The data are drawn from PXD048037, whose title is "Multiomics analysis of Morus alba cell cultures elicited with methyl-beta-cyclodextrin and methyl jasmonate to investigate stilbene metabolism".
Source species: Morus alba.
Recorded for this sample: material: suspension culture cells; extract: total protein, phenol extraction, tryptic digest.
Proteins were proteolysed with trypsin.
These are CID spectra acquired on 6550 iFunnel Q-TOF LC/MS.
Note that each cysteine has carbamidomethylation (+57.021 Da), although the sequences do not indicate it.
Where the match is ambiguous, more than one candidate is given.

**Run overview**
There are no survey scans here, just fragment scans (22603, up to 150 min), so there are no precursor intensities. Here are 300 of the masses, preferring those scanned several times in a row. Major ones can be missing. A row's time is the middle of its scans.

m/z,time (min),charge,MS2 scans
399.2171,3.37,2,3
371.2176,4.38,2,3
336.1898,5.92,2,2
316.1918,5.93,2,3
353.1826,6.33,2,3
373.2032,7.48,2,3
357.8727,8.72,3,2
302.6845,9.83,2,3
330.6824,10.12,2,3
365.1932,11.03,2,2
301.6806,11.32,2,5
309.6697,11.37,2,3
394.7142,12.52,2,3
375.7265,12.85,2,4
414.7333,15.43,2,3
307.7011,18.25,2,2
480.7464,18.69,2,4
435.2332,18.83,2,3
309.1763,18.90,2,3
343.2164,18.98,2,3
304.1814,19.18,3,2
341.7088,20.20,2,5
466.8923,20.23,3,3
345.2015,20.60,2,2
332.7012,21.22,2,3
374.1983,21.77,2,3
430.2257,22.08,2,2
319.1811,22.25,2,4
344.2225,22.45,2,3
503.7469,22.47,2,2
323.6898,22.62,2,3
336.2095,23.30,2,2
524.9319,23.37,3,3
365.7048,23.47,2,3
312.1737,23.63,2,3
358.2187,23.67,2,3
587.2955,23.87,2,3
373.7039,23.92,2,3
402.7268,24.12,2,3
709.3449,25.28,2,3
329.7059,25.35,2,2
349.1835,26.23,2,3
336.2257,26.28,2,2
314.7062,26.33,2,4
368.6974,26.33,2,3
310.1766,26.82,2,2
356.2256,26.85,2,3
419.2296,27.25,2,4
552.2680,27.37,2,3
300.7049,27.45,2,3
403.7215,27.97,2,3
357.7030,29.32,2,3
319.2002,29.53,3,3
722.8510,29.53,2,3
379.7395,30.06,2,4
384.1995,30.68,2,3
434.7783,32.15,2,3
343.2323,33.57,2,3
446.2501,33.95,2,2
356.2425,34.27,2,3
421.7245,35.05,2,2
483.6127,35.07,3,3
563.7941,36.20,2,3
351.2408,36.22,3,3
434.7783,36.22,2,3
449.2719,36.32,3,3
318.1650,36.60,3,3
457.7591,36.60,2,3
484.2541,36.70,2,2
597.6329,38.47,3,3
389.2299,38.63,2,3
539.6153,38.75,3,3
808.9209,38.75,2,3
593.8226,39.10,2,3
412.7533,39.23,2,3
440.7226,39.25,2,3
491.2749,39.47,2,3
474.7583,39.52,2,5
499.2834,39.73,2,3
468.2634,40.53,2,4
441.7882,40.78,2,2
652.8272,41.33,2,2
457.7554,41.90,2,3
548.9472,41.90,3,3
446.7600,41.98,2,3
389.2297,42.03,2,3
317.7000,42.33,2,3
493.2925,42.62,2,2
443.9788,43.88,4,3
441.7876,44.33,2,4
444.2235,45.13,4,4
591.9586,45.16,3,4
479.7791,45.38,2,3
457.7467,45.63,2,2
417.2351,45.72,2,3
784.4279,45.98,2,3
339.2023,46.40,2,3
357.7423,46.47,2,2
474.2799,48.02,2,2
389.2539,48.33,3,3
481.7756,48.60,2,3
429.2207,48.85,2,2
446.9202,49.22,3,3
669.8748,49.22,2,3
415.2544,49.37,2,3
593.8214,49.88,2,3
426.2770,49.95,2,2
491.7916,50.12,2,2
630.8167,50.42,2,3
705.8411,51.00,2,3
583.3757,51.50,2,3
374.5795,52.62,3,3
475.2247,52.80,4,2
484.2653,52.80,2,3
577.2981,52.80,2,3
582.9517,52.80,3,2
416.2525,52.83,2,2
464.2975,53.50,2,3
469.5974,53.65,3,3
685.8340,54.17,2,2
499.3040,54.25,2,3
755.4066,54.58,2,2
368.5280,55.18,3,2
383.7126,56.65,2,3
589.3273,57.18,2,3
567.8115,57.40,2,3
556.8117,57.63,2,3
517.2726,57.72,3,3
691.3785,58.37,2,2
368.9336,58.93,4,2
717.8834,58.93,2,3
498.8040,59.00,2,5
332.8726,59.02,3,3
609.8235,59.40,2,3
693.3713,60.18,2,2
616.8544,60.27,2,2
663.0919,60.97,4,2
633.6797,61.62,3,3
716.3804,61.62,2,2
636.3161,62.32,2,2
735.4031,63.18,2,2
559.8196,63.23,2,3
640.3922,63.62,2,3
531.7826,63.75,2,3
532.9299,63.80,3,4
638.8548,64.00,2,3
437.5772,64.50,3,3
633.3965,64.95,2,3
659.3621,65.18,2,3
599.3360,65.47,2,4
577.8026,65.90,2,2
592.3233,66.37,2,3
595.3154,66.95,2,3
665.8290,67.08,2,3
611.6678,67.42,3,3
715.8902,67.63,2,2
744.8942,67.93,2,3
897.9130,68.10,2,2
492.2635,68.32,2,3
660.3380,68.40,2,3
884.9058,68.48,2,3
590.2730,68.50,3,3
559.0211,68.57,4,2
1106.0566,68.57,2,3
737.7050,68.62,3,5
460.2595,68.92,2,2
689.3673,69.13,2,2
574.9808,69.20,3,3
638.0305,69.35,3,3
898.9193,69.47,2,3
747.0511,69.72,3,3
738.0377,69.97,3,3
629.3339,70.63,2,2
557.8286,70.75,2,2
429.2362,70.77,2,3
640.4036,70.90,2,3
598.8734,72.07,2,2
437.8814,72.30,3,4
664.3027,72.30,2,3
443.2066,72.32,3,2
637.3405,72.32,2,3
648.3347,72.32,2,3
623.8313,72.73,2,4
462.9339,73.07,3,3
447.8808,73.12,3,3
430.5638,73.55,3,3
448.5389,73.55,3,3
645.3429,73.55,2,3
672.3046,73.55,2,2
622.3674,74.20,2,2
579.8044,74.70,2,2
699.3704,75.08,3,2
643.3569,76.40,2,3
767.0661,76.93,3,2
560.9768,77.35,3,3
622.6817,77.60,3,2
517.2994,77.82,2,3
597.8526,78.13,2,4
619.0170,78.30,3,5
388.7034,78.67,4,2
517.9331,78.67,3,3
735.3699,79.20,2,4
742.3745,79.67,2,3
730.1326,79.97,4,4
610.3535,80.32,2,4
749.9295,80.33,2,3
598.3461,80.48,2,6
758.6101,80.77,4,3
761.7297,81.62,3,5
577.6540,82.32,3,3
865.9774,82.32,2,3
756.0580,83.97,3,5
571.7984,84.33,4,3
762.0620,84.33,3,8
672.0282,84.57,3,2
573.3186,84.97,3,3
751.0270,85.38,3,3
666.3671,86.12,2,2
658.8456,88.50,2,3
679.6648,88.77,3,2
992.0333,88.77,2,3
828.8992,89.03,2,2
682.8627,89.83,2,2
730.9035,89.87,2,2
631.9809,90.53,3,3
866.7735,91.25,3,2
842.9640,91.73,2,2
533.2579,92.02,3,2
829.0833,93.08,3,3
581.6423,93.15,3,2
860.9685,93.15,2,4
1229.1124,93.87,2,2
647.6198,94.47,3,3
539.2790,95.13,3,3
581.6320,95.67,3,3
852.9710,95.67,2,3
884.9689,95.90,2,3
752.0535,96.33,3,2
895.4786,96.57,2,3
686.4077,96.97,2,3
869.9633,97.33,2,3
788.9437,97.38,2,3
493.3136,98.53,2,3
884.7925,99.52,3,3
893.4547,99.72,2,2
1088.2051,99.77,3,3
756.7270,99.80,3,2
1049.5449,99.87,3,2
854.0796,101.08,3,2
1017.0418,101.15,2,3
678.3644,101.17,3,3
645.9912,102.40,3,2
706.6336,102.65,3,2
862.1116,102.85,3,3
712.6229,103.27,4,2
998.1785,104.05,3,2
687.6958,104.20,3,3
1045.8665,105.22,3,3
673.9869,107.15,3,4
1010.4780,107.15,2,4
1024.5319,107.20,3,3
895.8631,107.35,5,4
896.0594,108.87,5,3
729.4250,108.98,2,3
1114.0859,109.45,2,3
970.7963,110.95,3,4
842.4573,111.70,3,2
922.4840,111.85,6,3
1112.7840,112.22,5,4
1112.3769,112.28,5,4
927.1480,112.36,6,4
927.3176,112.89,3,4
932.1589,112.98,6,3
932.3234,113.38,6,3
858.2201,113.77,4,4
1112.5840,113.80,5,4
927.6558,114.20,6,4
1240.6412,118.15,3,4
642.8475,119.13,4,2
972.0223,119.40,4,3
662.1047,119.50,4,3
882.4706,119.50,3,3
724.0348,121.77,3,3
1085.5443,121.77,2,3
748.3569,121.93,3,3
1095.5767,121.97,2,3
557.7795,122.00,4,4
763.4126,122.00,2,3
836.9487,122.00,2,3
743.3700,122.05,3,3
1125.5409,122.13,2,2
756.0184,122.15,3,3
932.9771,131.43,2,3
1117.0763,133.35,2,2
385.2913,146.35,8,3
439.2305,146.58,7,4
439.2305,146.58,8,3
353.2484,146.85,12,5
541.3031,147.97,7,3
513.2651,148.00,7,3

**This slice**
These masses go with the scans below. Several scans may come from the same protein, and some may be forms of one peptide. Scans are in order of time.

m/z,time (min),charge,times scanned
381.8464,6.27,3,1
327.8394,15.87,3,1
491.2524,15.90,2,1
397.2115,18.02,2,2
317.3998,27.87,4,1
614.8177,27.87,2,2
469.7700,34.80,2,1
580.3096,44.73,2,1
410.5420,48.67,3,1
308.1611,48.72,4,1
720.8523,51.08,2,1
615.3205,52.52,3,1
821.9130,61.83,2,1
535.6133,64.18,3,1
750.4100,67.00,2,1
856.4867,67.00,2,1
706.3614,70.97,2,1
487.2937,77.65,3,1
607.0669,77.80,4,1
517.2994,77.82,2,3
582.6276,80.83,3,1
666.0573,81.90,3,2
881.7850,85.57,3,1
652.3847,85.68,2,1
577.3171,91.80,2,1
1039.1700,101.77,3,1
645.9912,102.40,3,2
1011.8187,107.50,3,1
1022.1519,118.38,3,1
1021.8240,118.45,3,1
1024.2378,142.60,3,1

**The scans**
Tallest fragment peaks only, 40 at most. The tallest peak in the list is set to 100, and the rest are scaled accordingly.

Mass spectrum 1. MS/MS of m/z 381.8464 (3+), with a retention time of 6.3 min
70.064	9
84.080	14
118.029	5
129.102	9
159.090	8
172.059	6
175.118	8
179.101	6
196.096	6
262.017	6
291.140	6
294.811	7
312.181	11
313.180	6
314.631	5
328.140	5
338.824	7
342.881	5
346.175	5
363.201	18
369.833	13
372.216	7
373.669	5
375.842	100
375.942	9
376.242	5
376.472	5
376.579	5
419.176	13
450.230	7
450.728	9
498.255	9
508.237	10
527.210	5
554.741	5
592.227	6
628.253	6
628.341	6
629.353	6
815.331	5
Ions assigned: immonium K-NH3 at 84.080; immonium W at 159.090; y1+ at 175.118; y2+ at 312.181; b6-H2O++ at 314.631; prec-H2O+++ at 375.842; y7++ at 450.230; y3+ at 498.255; b5-H2O+ at 527.210; b6-H2O+ at 628.253; b7-NH3+ at 815.331
Best match: EDKGDTWHR (prob. 95%)

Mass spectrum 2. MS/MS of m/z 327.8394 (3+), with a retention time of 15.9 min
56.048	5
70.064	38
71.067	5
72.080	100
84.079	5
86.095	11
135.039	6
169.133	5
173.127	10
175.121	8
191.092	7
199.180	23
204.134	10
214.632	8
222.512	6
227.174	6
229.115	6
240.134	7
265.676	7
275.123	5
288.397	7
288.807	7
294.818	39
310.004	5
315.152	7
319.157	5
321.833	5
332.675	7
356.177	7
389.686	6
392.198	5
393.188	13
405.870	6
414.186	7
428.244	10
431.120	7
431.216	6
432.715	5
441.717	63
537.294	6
Ions assigned: immonium P at 70.064; immonium P isotope at 71.067; immonium V at 72.080; immonium K-NH3 at 84.079; immonium L/I at 86.095; a2+ at 169.133; y2+ at 204.134; y3+ at 319.157; prec-H2O+++ at 321.833; b7++ at 389.686; y7++ at 393.188; y8-H2O++ at 432.715; y8++ at 441.717
Best match: VPSLEHDGK (prob. 85%); or anything else (prob. 15%)

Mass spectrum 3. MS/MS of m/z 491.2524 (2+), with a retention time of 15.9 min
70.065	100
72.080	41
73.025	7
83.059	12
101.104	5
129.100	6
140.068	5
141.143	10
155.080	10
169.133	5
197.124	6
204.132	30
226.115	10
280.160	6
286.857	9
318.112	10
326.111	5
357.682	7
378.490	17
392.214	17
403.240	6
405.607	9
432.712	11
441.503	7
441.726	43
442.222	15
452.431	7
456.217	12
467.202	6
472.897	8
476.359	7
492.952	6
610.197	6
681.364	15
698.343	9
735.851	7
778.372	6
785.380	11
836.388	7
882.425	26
Ions assigned: immonium P at 70.065; immonium V at 72.080; y1-H2O+ at 129.100; a2+ at 169.133; y2+ at 204.132; y8-H2O++ at 432.712; y8++ at 441.726; y4+ at 456.217; y6+ at 698.343; b7+ at 778.372; y7+ at 785.380; y8+ at 882.425
Best match: VPSLEHDGK (prob. 99%)

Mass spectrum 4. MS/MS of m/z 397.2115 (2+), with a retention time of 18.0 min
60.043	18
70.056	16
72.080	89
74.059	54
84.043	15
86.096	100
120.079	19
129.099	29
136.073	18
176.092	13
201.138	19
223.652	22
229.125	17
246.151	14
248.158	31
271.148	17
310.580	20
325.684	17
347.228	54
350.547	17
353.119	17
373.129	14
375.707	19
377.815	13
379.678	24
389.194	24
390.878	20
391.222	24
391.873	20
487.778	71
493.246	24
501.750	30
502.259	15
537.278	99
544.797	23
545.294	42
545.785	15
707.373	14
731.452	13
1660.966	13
Ions assigned: nothing assigned
Best match: unknown

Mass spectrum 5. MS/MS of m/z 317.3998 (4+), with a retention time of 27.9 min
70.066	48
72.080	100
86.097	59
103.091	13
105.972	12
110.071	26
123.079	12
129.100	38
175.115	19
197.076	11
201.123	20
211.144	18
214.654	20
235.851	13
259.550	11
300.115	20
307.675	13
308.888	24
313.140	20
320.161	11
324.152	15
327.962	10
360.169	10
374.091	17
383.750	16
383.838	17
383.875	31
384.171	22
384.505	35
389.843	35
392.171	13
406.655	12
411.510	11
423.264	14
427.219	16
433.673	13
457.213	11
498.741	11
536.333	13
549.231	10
Ions assigned: nothing assigned
Best match: unknown

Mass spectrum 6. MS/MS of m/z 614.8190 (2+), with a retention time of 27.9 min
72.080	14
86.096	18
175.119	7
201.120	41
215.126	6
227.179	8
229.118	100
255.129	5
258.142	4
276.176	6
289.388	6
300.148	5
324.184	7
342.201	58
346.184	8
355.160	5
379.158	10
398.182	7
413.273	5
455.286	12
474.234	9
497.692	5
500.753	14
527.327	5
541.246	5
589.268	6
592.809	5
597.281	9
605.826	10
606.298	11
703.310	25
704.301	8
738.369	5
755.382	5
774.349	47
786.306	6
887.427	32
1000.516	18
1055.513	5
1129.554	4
Ions assigned: immonium V at 72.080; immonium L/I at 86.096; y1+ at 175.119; a2+ at 201.120; b2+ at 229.118; b3+ at 342.201; y3+ at 346.184; y7-NH3++ at 379.158; b4+ at 455.286; y4+ at 474.234; y9++ at 500.753; y5+ at 589.268; prec-NH3++ at 606.298; y6+ at 703.310; b7-NH3+ at 738.369; b7+ at 755.382; y7+ at 774.349; y8+ at 887.427; y9+ at 1000.516; y10+ at 1129.554
Best match: VEIIANDQGNR (prob. 99%)

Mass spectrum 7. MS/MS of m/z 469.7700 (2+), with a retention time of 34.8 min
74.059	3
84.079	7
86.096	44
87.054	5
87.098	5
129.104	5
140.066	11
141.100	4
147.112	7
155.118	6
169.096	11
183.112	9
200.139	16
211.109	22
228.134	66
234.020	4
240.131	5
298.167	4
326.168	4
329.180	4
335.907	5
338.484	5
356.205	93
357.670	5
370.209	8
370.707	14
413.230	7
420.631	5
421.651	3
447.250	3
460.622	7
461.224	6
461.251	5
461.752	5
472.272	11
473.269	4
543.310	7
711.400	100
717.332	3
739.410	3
Ions assigned: immonium L/I at 86.096; immonium N at 87.054; immonium L/I isotope at 87.098; y1-H2O+ at 129.104; int. PA-CO at 141.100; y1+ at 147.112; int. PA at 169.096; a2+ at 200.139; b2-NH3+ at 211.109; b2+ at 228.134; int. PLD at 326.168; y7++ at 356.205; y8++ at 413.230; prec-NH3++ at 461.251; prec-NH3++ isotope at 461.752; y4+ at 472.272; y5+ at 543.310; y7+ at 711.400
Best match: INPAAPLDK (prob. 99%)

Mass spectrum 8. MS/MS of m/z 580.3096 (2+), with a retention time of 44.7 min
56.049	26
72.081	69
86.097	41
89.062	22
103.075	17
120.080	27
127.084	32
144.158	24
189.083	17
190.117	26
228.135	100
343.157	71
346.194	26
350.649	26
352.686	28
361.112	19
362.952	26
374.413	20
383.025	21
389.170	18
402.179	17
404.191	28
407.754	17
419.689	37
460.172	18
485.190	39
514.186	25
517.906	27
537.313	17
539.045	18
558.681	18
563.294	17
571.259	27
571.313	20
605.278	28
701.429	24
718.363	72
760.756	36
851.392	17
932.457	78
Ions assigned: immonium V at 72.081; immonium L/I at 86.097; b2+ at 228.135; b3+ at 343.157; y5+ at 605.278; y6+ at 718.363; y8+ at 932.457
Best match: VQDVLDSVER (prob. 90%)

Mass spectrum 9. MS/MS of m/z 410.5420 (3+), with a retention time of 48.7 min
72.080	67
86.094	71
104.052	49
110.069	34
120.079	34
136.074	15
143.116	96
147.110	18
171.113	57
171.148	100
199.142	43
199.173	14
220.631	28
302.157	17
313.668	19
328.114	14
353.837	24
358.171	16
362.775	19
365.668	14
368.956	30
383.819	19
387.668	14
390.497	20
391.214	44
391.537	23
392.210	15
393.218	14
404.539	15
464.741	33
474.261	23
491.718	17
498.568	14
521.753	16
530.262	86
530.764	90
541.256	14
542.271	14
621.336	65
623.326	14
Ions assigned: immonium V at 72.080; immonium L/I at 86.094; immonium M at 104.052; immonium H at 110.069; immonium F at 120.079; a2+ at 143.116; y1+ at 147.110; b2+ at 171.113; y4++ at 220.631; b3+ at 302.157; y7++ at 391.214; y10+++ at 391.537; prec-H2O+++ at 404.539; y8++ at 464.741; y9-NH3++ at 521.753; y9++ at 530.262; y9++ isotope at 530.764; b10++ at 542.271
Best match: GLMFHGFHGVK (prob. 50%); or anything else (prob. 50%)

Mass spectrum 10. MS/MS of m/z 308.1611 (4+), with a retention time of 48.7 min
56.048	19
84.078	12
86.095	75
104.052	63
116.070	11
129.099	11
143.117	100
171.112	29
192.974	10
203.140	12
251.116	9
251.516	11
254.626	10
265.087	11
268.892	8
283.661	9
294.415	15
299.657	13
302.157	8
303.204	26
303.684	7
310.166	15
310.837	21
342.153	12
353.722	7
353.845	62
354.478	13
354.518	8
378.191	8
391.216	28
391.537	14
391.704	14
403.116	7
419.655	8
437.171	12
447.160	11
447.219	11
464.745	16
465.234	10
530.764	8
Ions assigned: immonium L/I at 86.095; immonium M at 104.052; a2+ at 143.117; b2+ at 171.112; b3+ at 302.157; y3+ at 303.204; y8+++ at 310.166; y9+++ at 353.845; y7++ at 391.216; y10+++ at 391.537; y8++ at 464.745
Best match: GLMFHGFHGVK (prob. 85%); or anything else (prob. 15%)

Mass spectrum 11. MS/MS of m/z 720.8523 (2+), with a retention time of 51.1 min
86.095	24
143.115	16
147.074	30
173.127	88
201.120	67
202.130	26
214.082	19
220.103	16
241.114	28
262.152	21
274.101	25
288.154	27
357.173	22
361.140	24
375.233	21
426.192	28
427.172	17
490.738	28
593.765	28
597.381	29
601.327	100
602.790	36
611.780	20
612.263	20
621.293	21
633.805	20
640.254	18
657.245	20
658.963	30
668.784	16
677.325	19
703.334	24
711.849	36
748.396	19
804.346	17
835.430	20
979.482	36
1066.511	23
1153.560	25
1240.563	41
Ions assigned: immonium L/I at 86.095; a2+ at 173.127; b2+ at 201.120; y2+ at 262.152; b3+ at 288.154; b4-H2O+ at 357.173; y3+ at 375.233; y5+ at 601.327; y12-H2O++ at 611.780; y13++ at 677.325; prec-H2O++ at 711.849; y6+ at 748.396; y7+ at 835.430; y9+ at 979.482; y10+ at 1066.511; y11+ at 1153.560; y12+ at 1240.563
Best match: SLSSSGSSFPELSR (prob. 99%)

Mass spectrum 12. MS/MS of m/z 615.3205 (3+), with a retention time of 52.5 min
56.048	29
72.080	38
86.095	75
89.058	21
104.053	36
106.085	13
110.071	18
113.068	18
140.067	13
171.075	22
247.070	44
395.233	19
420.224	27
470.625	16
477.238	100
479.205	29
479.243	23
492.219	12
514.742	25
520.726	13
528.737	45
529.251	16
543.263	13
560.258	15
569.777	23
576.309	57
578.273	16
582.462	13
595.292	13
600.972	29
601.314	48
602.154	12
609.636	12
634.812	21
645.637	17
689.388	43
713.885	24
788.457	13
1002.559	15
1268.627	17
Ions assigned: immonium V at 72.080; immonium L/I at 86.095; immonium M at 104.053; immonium H at 110.071; y4+ at 420.224; y5+ at 477.238; b8++ at 479.205; b9++ at 528.737; y6+ at 576.309; b10++ at 578.273; prec-NH3+++ at 609.636; b11++ at 634.812; y7+ at 689.388; y14++ at 713.885; y8+ at 788.457; y10+ at 1002.559; b11+ at 1268.627
Best match: [+43.0058]-MDKSTVHDVVLVGGSTR (prob. 40%); or MDK[+43.0058]STVHDVVLVGGSTR (prob. 35%); or anything else (prob. 25%)
The fragments leave the site open.

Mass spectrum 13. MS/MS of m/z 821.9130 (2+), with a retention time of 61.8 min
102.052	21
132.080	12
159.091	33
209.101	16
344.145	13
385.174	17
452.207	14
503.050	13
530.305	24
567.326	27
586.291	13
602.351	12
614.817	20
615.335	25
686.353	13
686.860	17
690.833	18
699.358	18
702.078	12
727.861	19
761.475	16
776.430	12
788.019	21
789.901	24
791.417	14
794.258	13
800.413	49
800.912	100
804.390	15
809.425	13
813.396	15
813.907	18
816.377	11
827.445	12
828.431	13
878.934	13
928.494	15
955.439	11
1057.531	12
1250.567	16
Ions assigned: immonium W at 159.091; y4+ at 530.305; b4+ at 586.291; y11++ at 686.353; y11++ isotope at 686.860; y7-H2O+ at 809.425; prec-NH3++ at 813.396; b6+ at 816.377; y7+ at 827.445; y8+ at 928.494; y9+ at 1057.531; b10+ at 1250.567
Best match: [+43.0058]-IDWKETPEAHVFK (prob. 50%); or IDWK[+43.0058]ETPEAHVFK (prob. 30%); or anything else (prob. 20%)
The fragments leave the site open.

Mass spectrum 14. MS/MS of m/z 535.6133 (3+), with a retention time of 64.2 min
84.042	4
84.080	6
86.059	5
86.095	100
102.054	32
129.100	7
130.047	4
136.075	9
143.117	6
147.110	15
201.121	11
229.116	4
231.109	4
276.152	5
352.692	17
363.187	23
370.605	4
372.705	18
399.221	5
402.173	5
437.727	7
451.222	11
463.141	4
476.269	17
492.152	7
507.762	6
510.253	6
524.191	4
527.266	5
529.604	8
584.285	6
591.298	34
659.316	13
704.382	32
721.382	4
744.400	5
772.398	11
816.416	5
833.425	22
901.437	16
Ions assigned: immonium K-NH3 at 84.080; immonium L/I at 86.095; immonium E at 102.054; y1-H2O+ at 129.100; immonium Y at 136.075; y1+ at 147.110; int. SL at 201.121; int. LD at 229.116; y2+ at 276.152; y6++ at 352.692; y3+ at 363.187; b3+ at 402.173; b8++ at 451.222; y4+ at 476.269; b9++ at 507.762; prec-H2O+++ at 529.604; b5-H2O+ at 584.285; y5+ at 591.298; b6+ at 659.316; y6+ at 704.382; y13++ at 721.382; a7+ at 744.400; b7+ at 772.398; y7+ at 833.425; b8+ at 901.437
Best match: YTHSLGLELDLSEK (prob. 99%)

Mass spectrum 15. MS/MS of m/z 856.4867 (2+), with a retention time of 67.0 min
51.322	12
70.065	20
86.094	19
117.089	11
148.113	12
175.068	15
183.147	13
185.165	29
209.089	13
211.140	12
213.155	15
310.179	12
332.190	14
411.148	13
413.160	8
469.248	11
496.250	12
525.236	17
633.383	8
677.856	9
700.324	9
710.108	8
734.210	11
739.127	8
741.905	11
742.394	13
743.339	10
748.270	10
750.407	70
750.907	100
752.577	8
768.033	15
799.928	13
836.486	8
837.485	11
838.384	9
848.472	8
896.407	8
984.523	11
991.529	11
Ions assigned: immonium P at 70.065; immonium L/I at 86.094; a2+ at 185.165; y2+ at 310.179; y3+ at 496.250; y12-NH3++ at 741.905; y12++ at 750.407; y12++ isotope at 750.907; y13++ at 799.928
Best match: LVPINLQNRPAWYK (prob. 90%)

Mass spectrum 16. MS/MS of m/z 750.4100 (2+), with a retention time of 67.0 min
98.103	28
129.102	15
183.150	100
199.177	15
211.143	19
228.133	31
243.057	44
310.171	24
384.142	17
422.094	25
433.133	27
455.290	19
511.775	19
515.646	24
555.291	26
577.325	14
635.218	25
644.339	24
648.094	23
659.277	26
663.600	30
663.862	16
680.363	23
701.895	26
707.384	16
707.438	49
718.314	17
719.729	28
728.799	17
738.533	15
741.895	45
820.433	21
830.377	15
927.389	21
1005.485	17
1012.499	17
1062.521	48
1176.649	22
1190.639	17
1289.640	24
Ions assigned: y1-H2O+ at 129.102; a2+ at 183.150; b2+ at 211.143; y2+ at 310.171; b6+ at 680.363; y11++ at 701.895; prec-NH3++ at 741.895; y6+ at 820.433; y8+ at 1062.521; b10+ at 1190.639; y10+ at 1289.640
Best match: PINLQNRPAWYK (prob. 30%); or anything else (prob. 70%)

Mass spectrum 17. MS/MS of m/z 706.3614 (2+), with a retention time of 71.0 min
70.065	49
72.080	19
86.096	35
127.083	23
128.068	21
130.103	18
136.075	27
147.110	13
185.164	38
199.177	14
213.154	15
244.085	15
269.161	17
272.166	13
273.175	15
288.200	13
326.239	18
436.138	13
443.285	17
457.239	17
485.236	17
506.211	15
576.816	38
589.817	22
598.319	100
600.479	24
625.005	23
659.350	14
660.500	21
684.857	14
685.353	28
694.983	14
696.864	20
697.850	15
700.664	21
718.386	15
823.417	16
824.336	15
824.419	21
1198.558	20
Ions assigned: immonium P at 70.065; immonium V at 72.080; immonium L/I at 86.096; immonium Y at 136.075; y1+ at 147.110; y3+ at 457.239; b4+ at 485.236; y9-NH3++ at 589.817; y9++ at 598.319; y5+ at 685.353; prec-NH3++ at 697.850
Best match: TDPK[+43.0058]ELVEFYK (prob. 90%)

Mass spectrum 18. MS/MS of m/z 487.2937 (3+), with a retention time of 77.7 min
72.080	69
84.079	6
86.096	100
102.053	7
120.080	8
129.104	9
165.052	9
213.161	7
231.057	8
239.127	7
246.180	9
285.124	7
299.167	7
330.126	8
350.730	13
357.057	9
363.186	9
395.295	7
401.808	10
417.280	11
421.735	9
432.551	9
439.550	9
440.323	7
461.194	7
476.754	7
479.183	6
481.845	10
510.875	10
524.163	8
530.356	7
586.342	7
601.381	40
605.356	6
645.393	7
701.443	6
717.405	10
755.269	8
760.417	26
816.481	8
Ions assigned: immonium V at 72.080; immonium L/I at 86.096; immonium F at 120.080; y1-H2O+ at 129.104; int. LV at 213.161; y2+ at 246.180; int. VDD at 330.126; b6++ at 350.730; y3+ at 417.280; y7-NH3++ at 421.735; b5+ at 601.381; y5+ at 645.393; y6+ at 760.417
Best match: RFALLVDDLK[+43.0058]VK (prob. 65%); or RFALLVDDLKVK[+43.0058] (prob. 25%)
The fragments leave the site open.

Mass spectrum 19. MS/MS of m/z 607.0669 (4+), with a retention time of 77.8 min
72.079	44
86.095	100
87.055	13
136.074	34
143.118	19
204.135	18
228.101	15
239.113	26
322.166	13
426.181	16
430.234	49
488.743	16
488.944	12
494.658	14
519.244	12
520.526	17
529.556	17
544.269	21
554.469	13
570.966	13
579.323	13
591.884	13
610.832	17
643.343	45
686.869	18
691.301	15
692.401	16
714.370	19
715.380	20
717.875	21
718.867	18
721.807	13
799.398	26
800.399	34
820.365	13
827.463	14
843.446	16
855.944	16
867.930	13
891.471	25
Ions assigned: immonium V at 72.079; immonium L/I at 86.095; immonium N at 87.055; immonium Y at 136.074; y2+ at 204.135; b2+ at 239.113; y4+ at 430.234; y5+ at 544.269; b14+++ at 570.966; b5+ at 579.323; y6+ at 643.343; b6+ at 692.401; y7+ at 714.370; y7+ isotope at 715.380; b12++ at 717.875; b13++ at 799.398; y8+ at 827.463; b14++ at 855.944; b15++ at 891.471
Best match: THLINLSDKPEWYLAVNPEGK as its M+1 isotope (prob. 75%); or anything else (prob. 25%)

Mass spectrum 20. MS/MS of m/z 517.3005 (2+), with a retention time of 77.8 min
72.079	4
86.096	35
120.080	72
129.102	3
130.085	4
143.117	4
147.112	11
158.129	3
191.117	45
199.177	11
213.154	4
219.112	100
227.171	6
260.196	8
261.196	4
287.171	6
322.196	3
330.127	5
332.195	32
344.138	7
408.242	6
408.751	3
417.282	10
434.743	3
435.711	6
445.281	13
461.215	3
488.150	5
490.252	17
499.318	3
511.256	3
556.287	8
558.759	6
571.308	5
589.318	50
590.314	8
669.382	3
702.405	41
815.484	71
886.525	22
Ions assigned: immonium V at 72.079; immonium L/I at 86.096; immonium F at 120.080; y1-H2O+ at 129.102; y1-NH3+ at 130.085; y1+ at 147.112; a2+ at 191.117; b2+ at 219.112; y2+ at 260.196; int. VDD at 330.127; b3+ at 332.195; y7++ at 408.242; a4+ at 417.282; b4+ at 445.281; y4+ at 490.252; y5-H2O+ at 571.308; y5+ at 589.318; y6+ at 702.405; y7+ at 815.484; y8+ at 886.525
Best match: FALLVDDLK (prob. 99%)

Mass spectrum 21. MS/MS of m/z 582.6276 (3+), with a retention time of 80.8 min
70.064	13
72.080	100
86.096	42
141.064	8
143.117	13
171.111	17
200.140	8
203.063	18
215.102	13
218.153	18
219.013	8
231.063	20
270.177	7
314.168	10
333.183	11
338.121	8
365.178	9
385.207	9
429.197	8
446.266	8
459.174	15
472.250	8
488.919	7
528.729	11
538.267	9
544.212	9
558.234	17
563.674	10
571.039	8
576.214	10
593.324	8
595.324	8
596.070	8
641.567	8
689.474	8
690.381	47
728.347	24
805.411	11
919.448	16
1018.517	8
Ions assigned: immonium P at 70.064; immonium V at 72.080; immonium L/I at 86.096; y2-H2O+ at 200.140; a2+ at 203.063; int. DV at 215.102; y2+ at 218.153; b2+ at 231.063; y3+ at 333.183; int. DVVA at 385.207; y4+ at 446.266; b4+ at 459.174; b5+ at 558.234; y5+ at 593.324; y6+ at 690.381; b7+ at 728.347; y7+ at 805.411; y8+ at 919.448; y9+ at 1018.517
Best match: DDIDVVAVNDPFIDAK (prob. 99%)

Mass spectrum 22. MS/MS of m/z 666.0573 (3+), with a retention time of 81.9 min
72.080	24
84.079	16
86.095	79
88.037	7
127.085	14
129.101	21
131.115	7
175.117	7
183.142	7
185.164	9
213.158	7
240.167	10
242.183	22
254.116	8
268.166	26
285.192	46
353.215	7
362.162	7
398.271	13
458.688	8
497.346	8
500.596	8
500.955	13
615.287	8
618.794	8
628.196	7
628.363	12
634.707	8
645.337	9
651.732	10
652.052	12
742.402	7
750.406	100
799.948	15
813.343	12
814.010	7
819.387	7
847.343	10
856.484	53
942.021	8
Ions assigned: immonium V at 72.080; immonium L/I at 86.095; y1-H2O+ at 129.101; int. LV-CO at 185.164; int. LV at 213.158; b4-H2O++ at 240.167; b2-NH3+ at 268.166; b2+ at 285.192; b3+ at 398.271; b4+ at 497.346; y10++ at 645.337; y12++ at 750.406; y13++ at 799.948; y14++ at 856.484; y15++ at 942.021
Best match: IK[+43.0058]LVPINLQNRPAWYK (prob. 40%); or anything else (prob. 60%)

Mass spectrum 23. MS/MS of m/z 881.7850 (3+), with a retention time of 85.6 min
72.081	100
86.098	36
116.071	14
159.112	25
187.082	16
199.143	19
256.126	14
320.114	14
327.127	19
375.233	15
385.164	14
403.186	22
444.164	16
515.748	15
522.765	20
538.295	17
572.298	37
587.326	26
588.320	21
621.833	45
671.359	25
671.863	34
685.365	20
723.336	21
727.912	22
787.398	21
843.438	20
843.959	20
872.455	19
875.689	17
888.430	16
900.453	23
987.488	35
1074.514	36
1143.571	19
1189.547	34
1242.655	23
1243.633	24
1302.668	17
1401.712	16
Ions assigned: immonium V at 72.081; immonium L/I at 86.098; a2+ at 159.112; int. VV at 199.143; y3+ at 375.233; b10++ at 515.748; y4+ at 538.295; b11++ at 572.298; b5+ at 587.326; b12++ at 621.833; b13++ at 671.359; b13++ isotope at 671.863; y5+ at 685.365; b14++ at 727.912; y7+ at 843.438; b17++ at 872.455; y8+ at 900.453; y9+ at 987.488; y10+ at 1074.514; b11+ at 1143.571; y11+ at 1189.547; b12+ at 1242.655; y13+ at 1401.712
Best match: SVMLRPGSSDLVVLDSSGSAFYTVR (prob. 99%)

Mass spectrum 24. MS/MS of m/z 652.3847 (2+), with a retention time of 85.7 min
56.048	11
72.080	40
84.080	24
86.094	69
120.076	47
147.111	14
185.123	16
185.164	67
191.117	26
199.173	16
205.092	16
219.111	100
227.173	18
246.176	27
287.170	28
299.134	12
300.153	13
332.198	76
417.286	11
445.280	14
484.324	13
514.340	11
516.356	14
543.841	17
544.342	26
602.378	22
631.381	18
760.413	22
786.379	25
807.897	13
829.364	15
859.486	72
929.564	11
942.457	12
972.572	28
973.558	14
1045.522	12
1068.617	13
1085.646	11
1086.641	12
Relative to scan 20, this peptide measures about 270.17 Da heavier. The peaks in common include that scan's b2+, b3+, b4+ and y1+. Moved by the same mass: that scan's y4+ to 760.413 (y6+ here), y5+ to 859.486 (y7+ here), y6+ to 972.572 (y8+ here), y7+ to 1085.646 (y9+ here).
Ions assigned: immonium V at 72.080; immonium K-NH3 at 84.080; immonium L/I at 86.094; y1+ at 147.111; a2+ at 191.117; b2+ at 219.111; int. LL at 227.173; y2+ at 246.176; b3+ at 332.198; y3+ at 417.286; b4+ at 445.280; b5+ at 544.342; y6+ at 760.413; y7+ at 859.486; y8+ at 972.572; y9-NH3+ at 1068.617; y9+ at 1085.646; y9+ isotope at 1086.641
Best match: FALLVDDLK[+43.0058]VK (prob. 90%)

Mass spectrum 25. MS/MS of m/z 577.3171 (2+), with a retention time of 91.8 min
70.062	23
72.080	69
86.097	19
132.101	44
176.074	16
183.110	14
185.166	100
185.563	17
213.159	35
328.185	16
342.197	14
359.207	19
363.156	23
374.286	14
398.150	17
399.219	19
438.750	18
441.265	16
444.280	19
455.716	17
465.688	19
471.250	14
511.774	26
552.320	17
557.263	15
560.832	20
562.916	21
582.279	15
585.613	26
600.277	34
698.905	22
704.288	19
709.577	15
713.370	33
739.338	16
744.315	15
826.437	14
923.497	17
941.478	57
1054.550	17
Ions assigned: immonium V at 72.080; immonium L/I at 86.097; y1+ at 132.101; a2+ at 185.166; b2+ at 213.159; b3+ at 328.185; int. EHM at 398.150; b4+ at 441.265; y8++ at 471.250; b9++ at 511.774; y5-H2O+ at 582.279; y5+ at 600.277; y6+ at 713.370; y7+ at 826.437; y8+ at 941.478; y9+ at 1054.550
Best match: VLDLIEHMAL (prob. 99%)

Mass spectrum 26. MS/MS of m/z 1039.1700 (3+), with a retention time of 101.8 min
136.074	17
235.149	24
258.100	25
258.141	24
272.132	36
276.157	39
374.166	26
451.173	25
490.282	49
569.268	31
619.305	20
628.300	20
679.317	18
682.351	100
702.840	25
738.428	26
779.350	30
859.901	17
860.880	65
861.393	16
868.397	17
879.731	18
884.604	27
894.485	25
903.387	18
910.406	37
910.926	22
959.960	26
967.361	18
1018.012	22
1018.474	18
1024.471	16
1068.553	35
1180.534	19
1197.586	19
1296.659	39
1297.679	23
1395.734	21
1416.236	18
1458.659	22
Ions assigned: immonium Y at 136.074; y2-H2O+ at 258.141; b2+ at 272.132; y2+ at 276.157; y4+ at 490.282; b5+ at 569.268; b12++ at 679.317; b6+ at 682.351; b14++ at 779.350; b15++ at 860.880; y8+ at 894.485; b16++ at 910.406; b17++ at 959.960; b18++ at 1024.471; y10+ at 1068.553; b22-H2O++ at 1180.534; y11+ at 1197.586; y12+ at 1296.659; y13+ at 1395.734
Best match: RDPAEIPWGDYGAEYVVESSGVFTTIEK (prob. 90%)

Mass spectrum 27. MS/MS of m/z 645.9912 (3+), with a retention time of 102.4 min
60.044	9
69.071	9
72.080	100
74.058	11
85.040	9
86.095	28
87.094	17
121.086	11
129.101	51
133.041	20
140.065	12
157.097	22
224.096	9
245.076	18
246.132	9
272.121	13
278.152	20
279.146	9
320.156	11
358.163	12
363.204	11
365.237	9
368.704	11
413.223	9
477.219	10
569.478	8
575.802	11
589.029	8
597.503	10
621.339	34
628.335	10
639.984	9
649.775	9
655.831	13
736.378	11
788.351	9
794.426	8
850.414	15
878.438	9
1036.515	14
Ions assigned: immonium S at 60.044; immonium V at 72.080; immonium L/I at 86.095; a2+ at 129.101; b2+ at 157.097; int. DE at 245.076; b3+ at 272.121; y2+ at 278.152; int. DEL at 358.163; y5+ at 621.339; prec-H2O+++ at 639.984; y6+ at 736.378; y7+ at 850.414; y9+ at 1036.515
Best match: GVDELLCISVNDPFVMK (prob. 90%)

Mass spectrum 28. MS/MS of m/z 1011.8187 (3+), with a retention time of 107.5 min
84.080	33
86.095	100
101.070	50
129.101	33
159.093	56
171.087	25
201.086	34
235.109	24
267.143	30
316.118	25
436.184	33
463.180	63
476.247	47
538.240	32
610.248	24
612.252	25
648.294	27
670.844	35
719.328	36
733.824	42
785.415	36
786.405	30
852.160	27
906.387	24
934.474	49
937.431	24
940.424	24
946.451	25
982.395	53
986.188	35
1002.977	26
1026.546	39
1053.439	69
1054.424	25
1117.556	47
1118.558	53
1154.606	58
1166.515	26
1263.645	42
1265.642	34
Ions assigned: immonium K-NH3 at 84.080; immonium L/I at 86.095; immonium Q at 101.070; y1-H2O+ at 129.101; immonium W at 159.093; int. AE at 201.086; int. ADEF at 463.180; y4+ at 538.240; b12++ at 670.844; b7+ at 785.415; b17++ at 934.474; y16++ at 940.424; y8+ at 982.395; b10+ at 1026.546; y9+ at 1053.439; b21-H2O++ at 1117.556; b11+ at 1154.606; y10+ at 1166.515
Best match: KIEDAIDGAIQWLDGNQLAEADEFEDK (prob. 90%)

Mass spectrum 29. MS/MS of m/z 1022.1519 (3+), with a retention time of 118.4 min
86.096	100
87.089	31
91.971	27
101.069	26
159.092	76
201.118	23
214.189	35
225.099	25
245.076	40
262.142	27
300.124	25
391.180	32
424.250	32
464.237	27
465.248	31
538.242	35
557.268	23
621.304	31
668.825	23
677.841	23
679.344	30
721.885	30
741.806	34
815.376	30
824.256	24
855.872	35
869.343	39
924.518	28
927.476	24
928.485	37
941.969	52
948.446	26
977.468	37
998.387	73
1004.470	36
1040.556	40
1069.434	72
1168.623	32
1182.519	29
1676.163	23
Ions assigned: immonium L/I at 86.096; immonium W at 159.092; a2+ at 214.189; int. ED at 245.076; y2+ at 262.142; y3+ at 391.180; b9++ at 464.237; y4+ at 538.242; b12++ at 677.841; y7+ at 869.343; b9+ at 927.476; b9+ isotope at 928.485; y8+ at 998.387; b10+ at 1040.556; y9+ at 1069.434; b11+ at 1168.623; y10+ at 1182.519
Best match: KIEDAIDAAIQWLDGNQLAESDEFEDK as its M+1 isotope (prob. 50%); or KIEDAIDAAIQWLDGN[+0.9840]QLAESDEFEDK (prob. 20%); or KIEDAIDAAIQWLDGNQ[+0.9840]LAESDEFEDK (prob. 15%)

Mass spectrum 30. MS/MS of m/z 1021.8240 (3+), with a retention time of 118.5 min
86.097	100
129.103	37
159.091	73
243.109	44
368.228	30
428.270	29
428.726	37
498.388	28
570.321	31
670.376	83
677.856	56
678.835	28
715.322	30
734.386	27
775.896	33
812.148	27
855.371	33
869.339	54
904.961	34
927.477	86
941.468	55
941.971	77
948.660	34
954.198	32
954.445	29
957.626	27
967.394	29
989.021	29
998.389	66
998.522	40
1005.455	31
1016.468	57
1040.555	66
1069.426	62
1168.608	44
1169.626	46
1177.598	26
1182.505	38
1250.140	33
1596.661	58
Ions assigned: immonium L/I at 86.097; y1-H2O+ at 129.103; immonium W at 159.091; int. NQ at 243.109; b8++ at 428.726; b6+ at 670.376; b12++ at 677.856; b13++ at 734.386; y15++ at 855.371; y7+ at 869.339; b9+ at 927.477; b17++ at 941.468; b17++ isotope at 941.971; b18-H2O++ at 989.021; y8+ at 998.389; b10+ at 1040.555; y9+ at 1069.426; b11+ at 1168.608; y10+ at 1182.505; y14+ at 1596.661
Best match: KIEDAIDAAIQWLDGNQLAESDEFEDK (prob. 90%)

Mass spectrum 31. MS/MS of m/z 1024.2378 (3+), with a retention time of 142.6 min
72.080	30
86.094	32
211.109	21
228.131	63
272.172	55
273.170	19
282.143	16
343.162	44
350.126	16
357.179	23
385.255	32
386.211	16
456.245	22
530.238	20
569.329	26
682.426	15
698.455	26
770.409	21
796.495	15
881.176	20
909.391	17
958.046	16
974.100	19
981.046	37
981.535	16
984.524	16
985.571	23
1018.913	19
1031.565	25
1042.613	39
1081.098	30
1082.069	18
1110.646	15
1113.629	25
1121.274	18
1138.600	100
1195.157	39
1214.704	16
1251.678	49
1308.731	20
Ions assigned: nothing assigned
Best match: unidentified

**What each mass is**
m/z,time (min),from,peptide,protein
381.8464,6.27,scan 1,EDKGDTWHR,SHSP domain-containing protein (W9QP55)
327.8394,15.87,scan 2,VPSLEHDGK,glutathione transferase (W9QWL1)
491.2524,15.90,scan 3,VPSLEHDGK,glutathione transferase (W9QWL1)
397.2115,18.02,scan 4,unassigned,-
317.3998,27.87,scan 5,unassigned,-
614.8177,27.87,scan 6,VEIIANDQGNR,Heat shock 70 kDa protein 4 (W9R8D4)
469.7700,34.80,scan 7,INPAAPLDK,Alcohol dehydrogenase 1 (W9SL73)
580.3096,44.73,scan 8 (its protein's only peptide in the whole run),VQDVLDSVER,diaminopimelate decarboxylase (W9RRC0) (rests on one peptide)
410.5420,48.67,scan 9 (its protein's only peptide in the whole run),GLMFHGFHGVK (uncertain),"7,8-dihydroneopterin aldolase (W9QPY2), if the peptide is right (rests on one peptide)"
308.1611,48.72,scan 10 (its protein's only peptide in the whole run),GLMFHGFHGVK,"7,8-dihydroneopterin aldolase (W9QPY2) (rests on one peptide)"
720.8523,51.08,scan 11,SLSSSGSSFPELSR,SHSP domain-containing protein (W9QP55)
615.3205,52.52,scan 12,[+43.0058]-MDKSTVHDVVLVGGSTR (only a guess),"a variant or close relative of Heat shock 70 kDa protein 4 (W9R8D4), if the peptide is right"
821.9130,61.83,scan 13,[+43.0058]-IDWKETPEAHVFK (site uncertain),SHSP domain-containing protein (W9QP55)
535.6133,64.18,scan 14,YTHSLGLELDLSEK,Glutaredoxin-dependent peroxiredoxin (W9SEV0)
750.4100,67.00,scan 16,PINLQNRPAWYK (only a guess),"glutathione transferase (W9QWL1), if the peptide is right"
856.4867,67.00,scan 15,LVPINLQNRPAWYK,glutathione transferase (W9QWL1)
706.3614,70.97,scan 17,TDPK[+43.0058]ELVEFYK,glutathione transferase (W9QWL1)
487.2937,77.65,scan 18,RFALLVDDLK[+43.0058]VK (site uncertain),Glutaredoxin-dependent peroxiredoxin (W9SEV0)
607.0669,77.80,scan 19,THLINLSDKPEWYLAVNPEGK as its M+1 isotope (uncertain),"Glutathione S-transferase (W9RCX8), if the peptide is right"
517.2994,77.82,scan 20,FALLVDDLK,Glutaredoxin-dependent peroxiredoxin (W9SEV0)
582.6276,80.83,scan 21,DDIDVVAVNDPFIDAK,Glyceraldehyde-3-phosphate dehydrogenase (W9R0D7)
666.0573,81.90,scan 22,IK[+43.0058]LVPINLQNRPAWYK (only a guess),"glutathione transferase (W9QWL1), if the peptide is right"
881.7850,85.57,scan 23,SVMLRPGSSDLVVLDSSGSAFYTVR,NHL repeat-containing protein 2 (W9RD48)
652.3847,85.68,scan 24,FALLVDDLK[+43.0058]VK,Glutaredoxin-dependent peroxiredoxin (W9SEV0)
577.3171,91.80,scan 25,VLDLIEHMAL,Glyceraldehyde-3-phosphate dehydrogenase (W9R0D7)
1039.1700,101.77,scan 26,RDPAEIPWGDYGAEYVVESSGVFTTIEK,Glyceraldehyde-3-phosphate dehydrogenase (W9R0D7)
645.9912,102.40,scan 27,GVDELLCISVNDPFVMK,Glutaredoxin-dependent peroxiredoxin (W9SEV0)
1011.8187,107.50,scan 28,KIEDAIDGAIQWLDGNQLAEADEFEDK,a variant or close relative of Heat shock 70 kDa protein 4 (W9R8D4)
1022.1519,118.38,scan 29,KIEDAIDAAIQWLDGNQLAESDEFEDK as its M+1 isotope (modification uncertain),Heat shock 70 kDa protein 4 (W9R8D4)
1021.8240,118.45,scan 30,KIEDAIDAAIQWLDGNQLAESDEFEDK,Heat shock 70 kDa protein 4 (W9R8D4)
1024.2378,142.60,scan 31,unassigned,-

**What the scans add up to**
- Scans 1, 11 and 13: 3 peptides of SHSP domain-containing protein (L484_006034, W9QP55, Morus notabilis). These scans cover residues 35-48, 58-70 and 102-110 of its 164 residues.
- Scans 2, 3, 15 and 17: 3 peptides of glutathione transferase (L484_005714, W9QWL1, Morus notabilis). These scans cover residues 58-71, 80-88 and 232-242 of its 418 residues. Scans 16 and 22 may belong here too.
- Scans 6, 28, 29 and 30: 3 peptides of Heat shock 70 kDa protein 4 (L484_026318, W9R8D4, Morus notabilis) or of its close relatives. Scan 12 may belong here too.
- Scans 14, 18, 20, 24 and 27: 5 peptides of Glutaredoxin-dependent peroxiredoxin (L484_001936, W9SEV0, Morus notabilis). These scans cover residues 70-86, 108-121 and 129-140 of its 162 residues.
- Scans 21, 25 and 26: 3 peptides of Glyceraldehyde-3-phosphate dehydrogenase (L484_023933, W9R0D7, Morus notabilis). These scans cover residues 126-141, 181-208 and 425-434 of its 440 residues.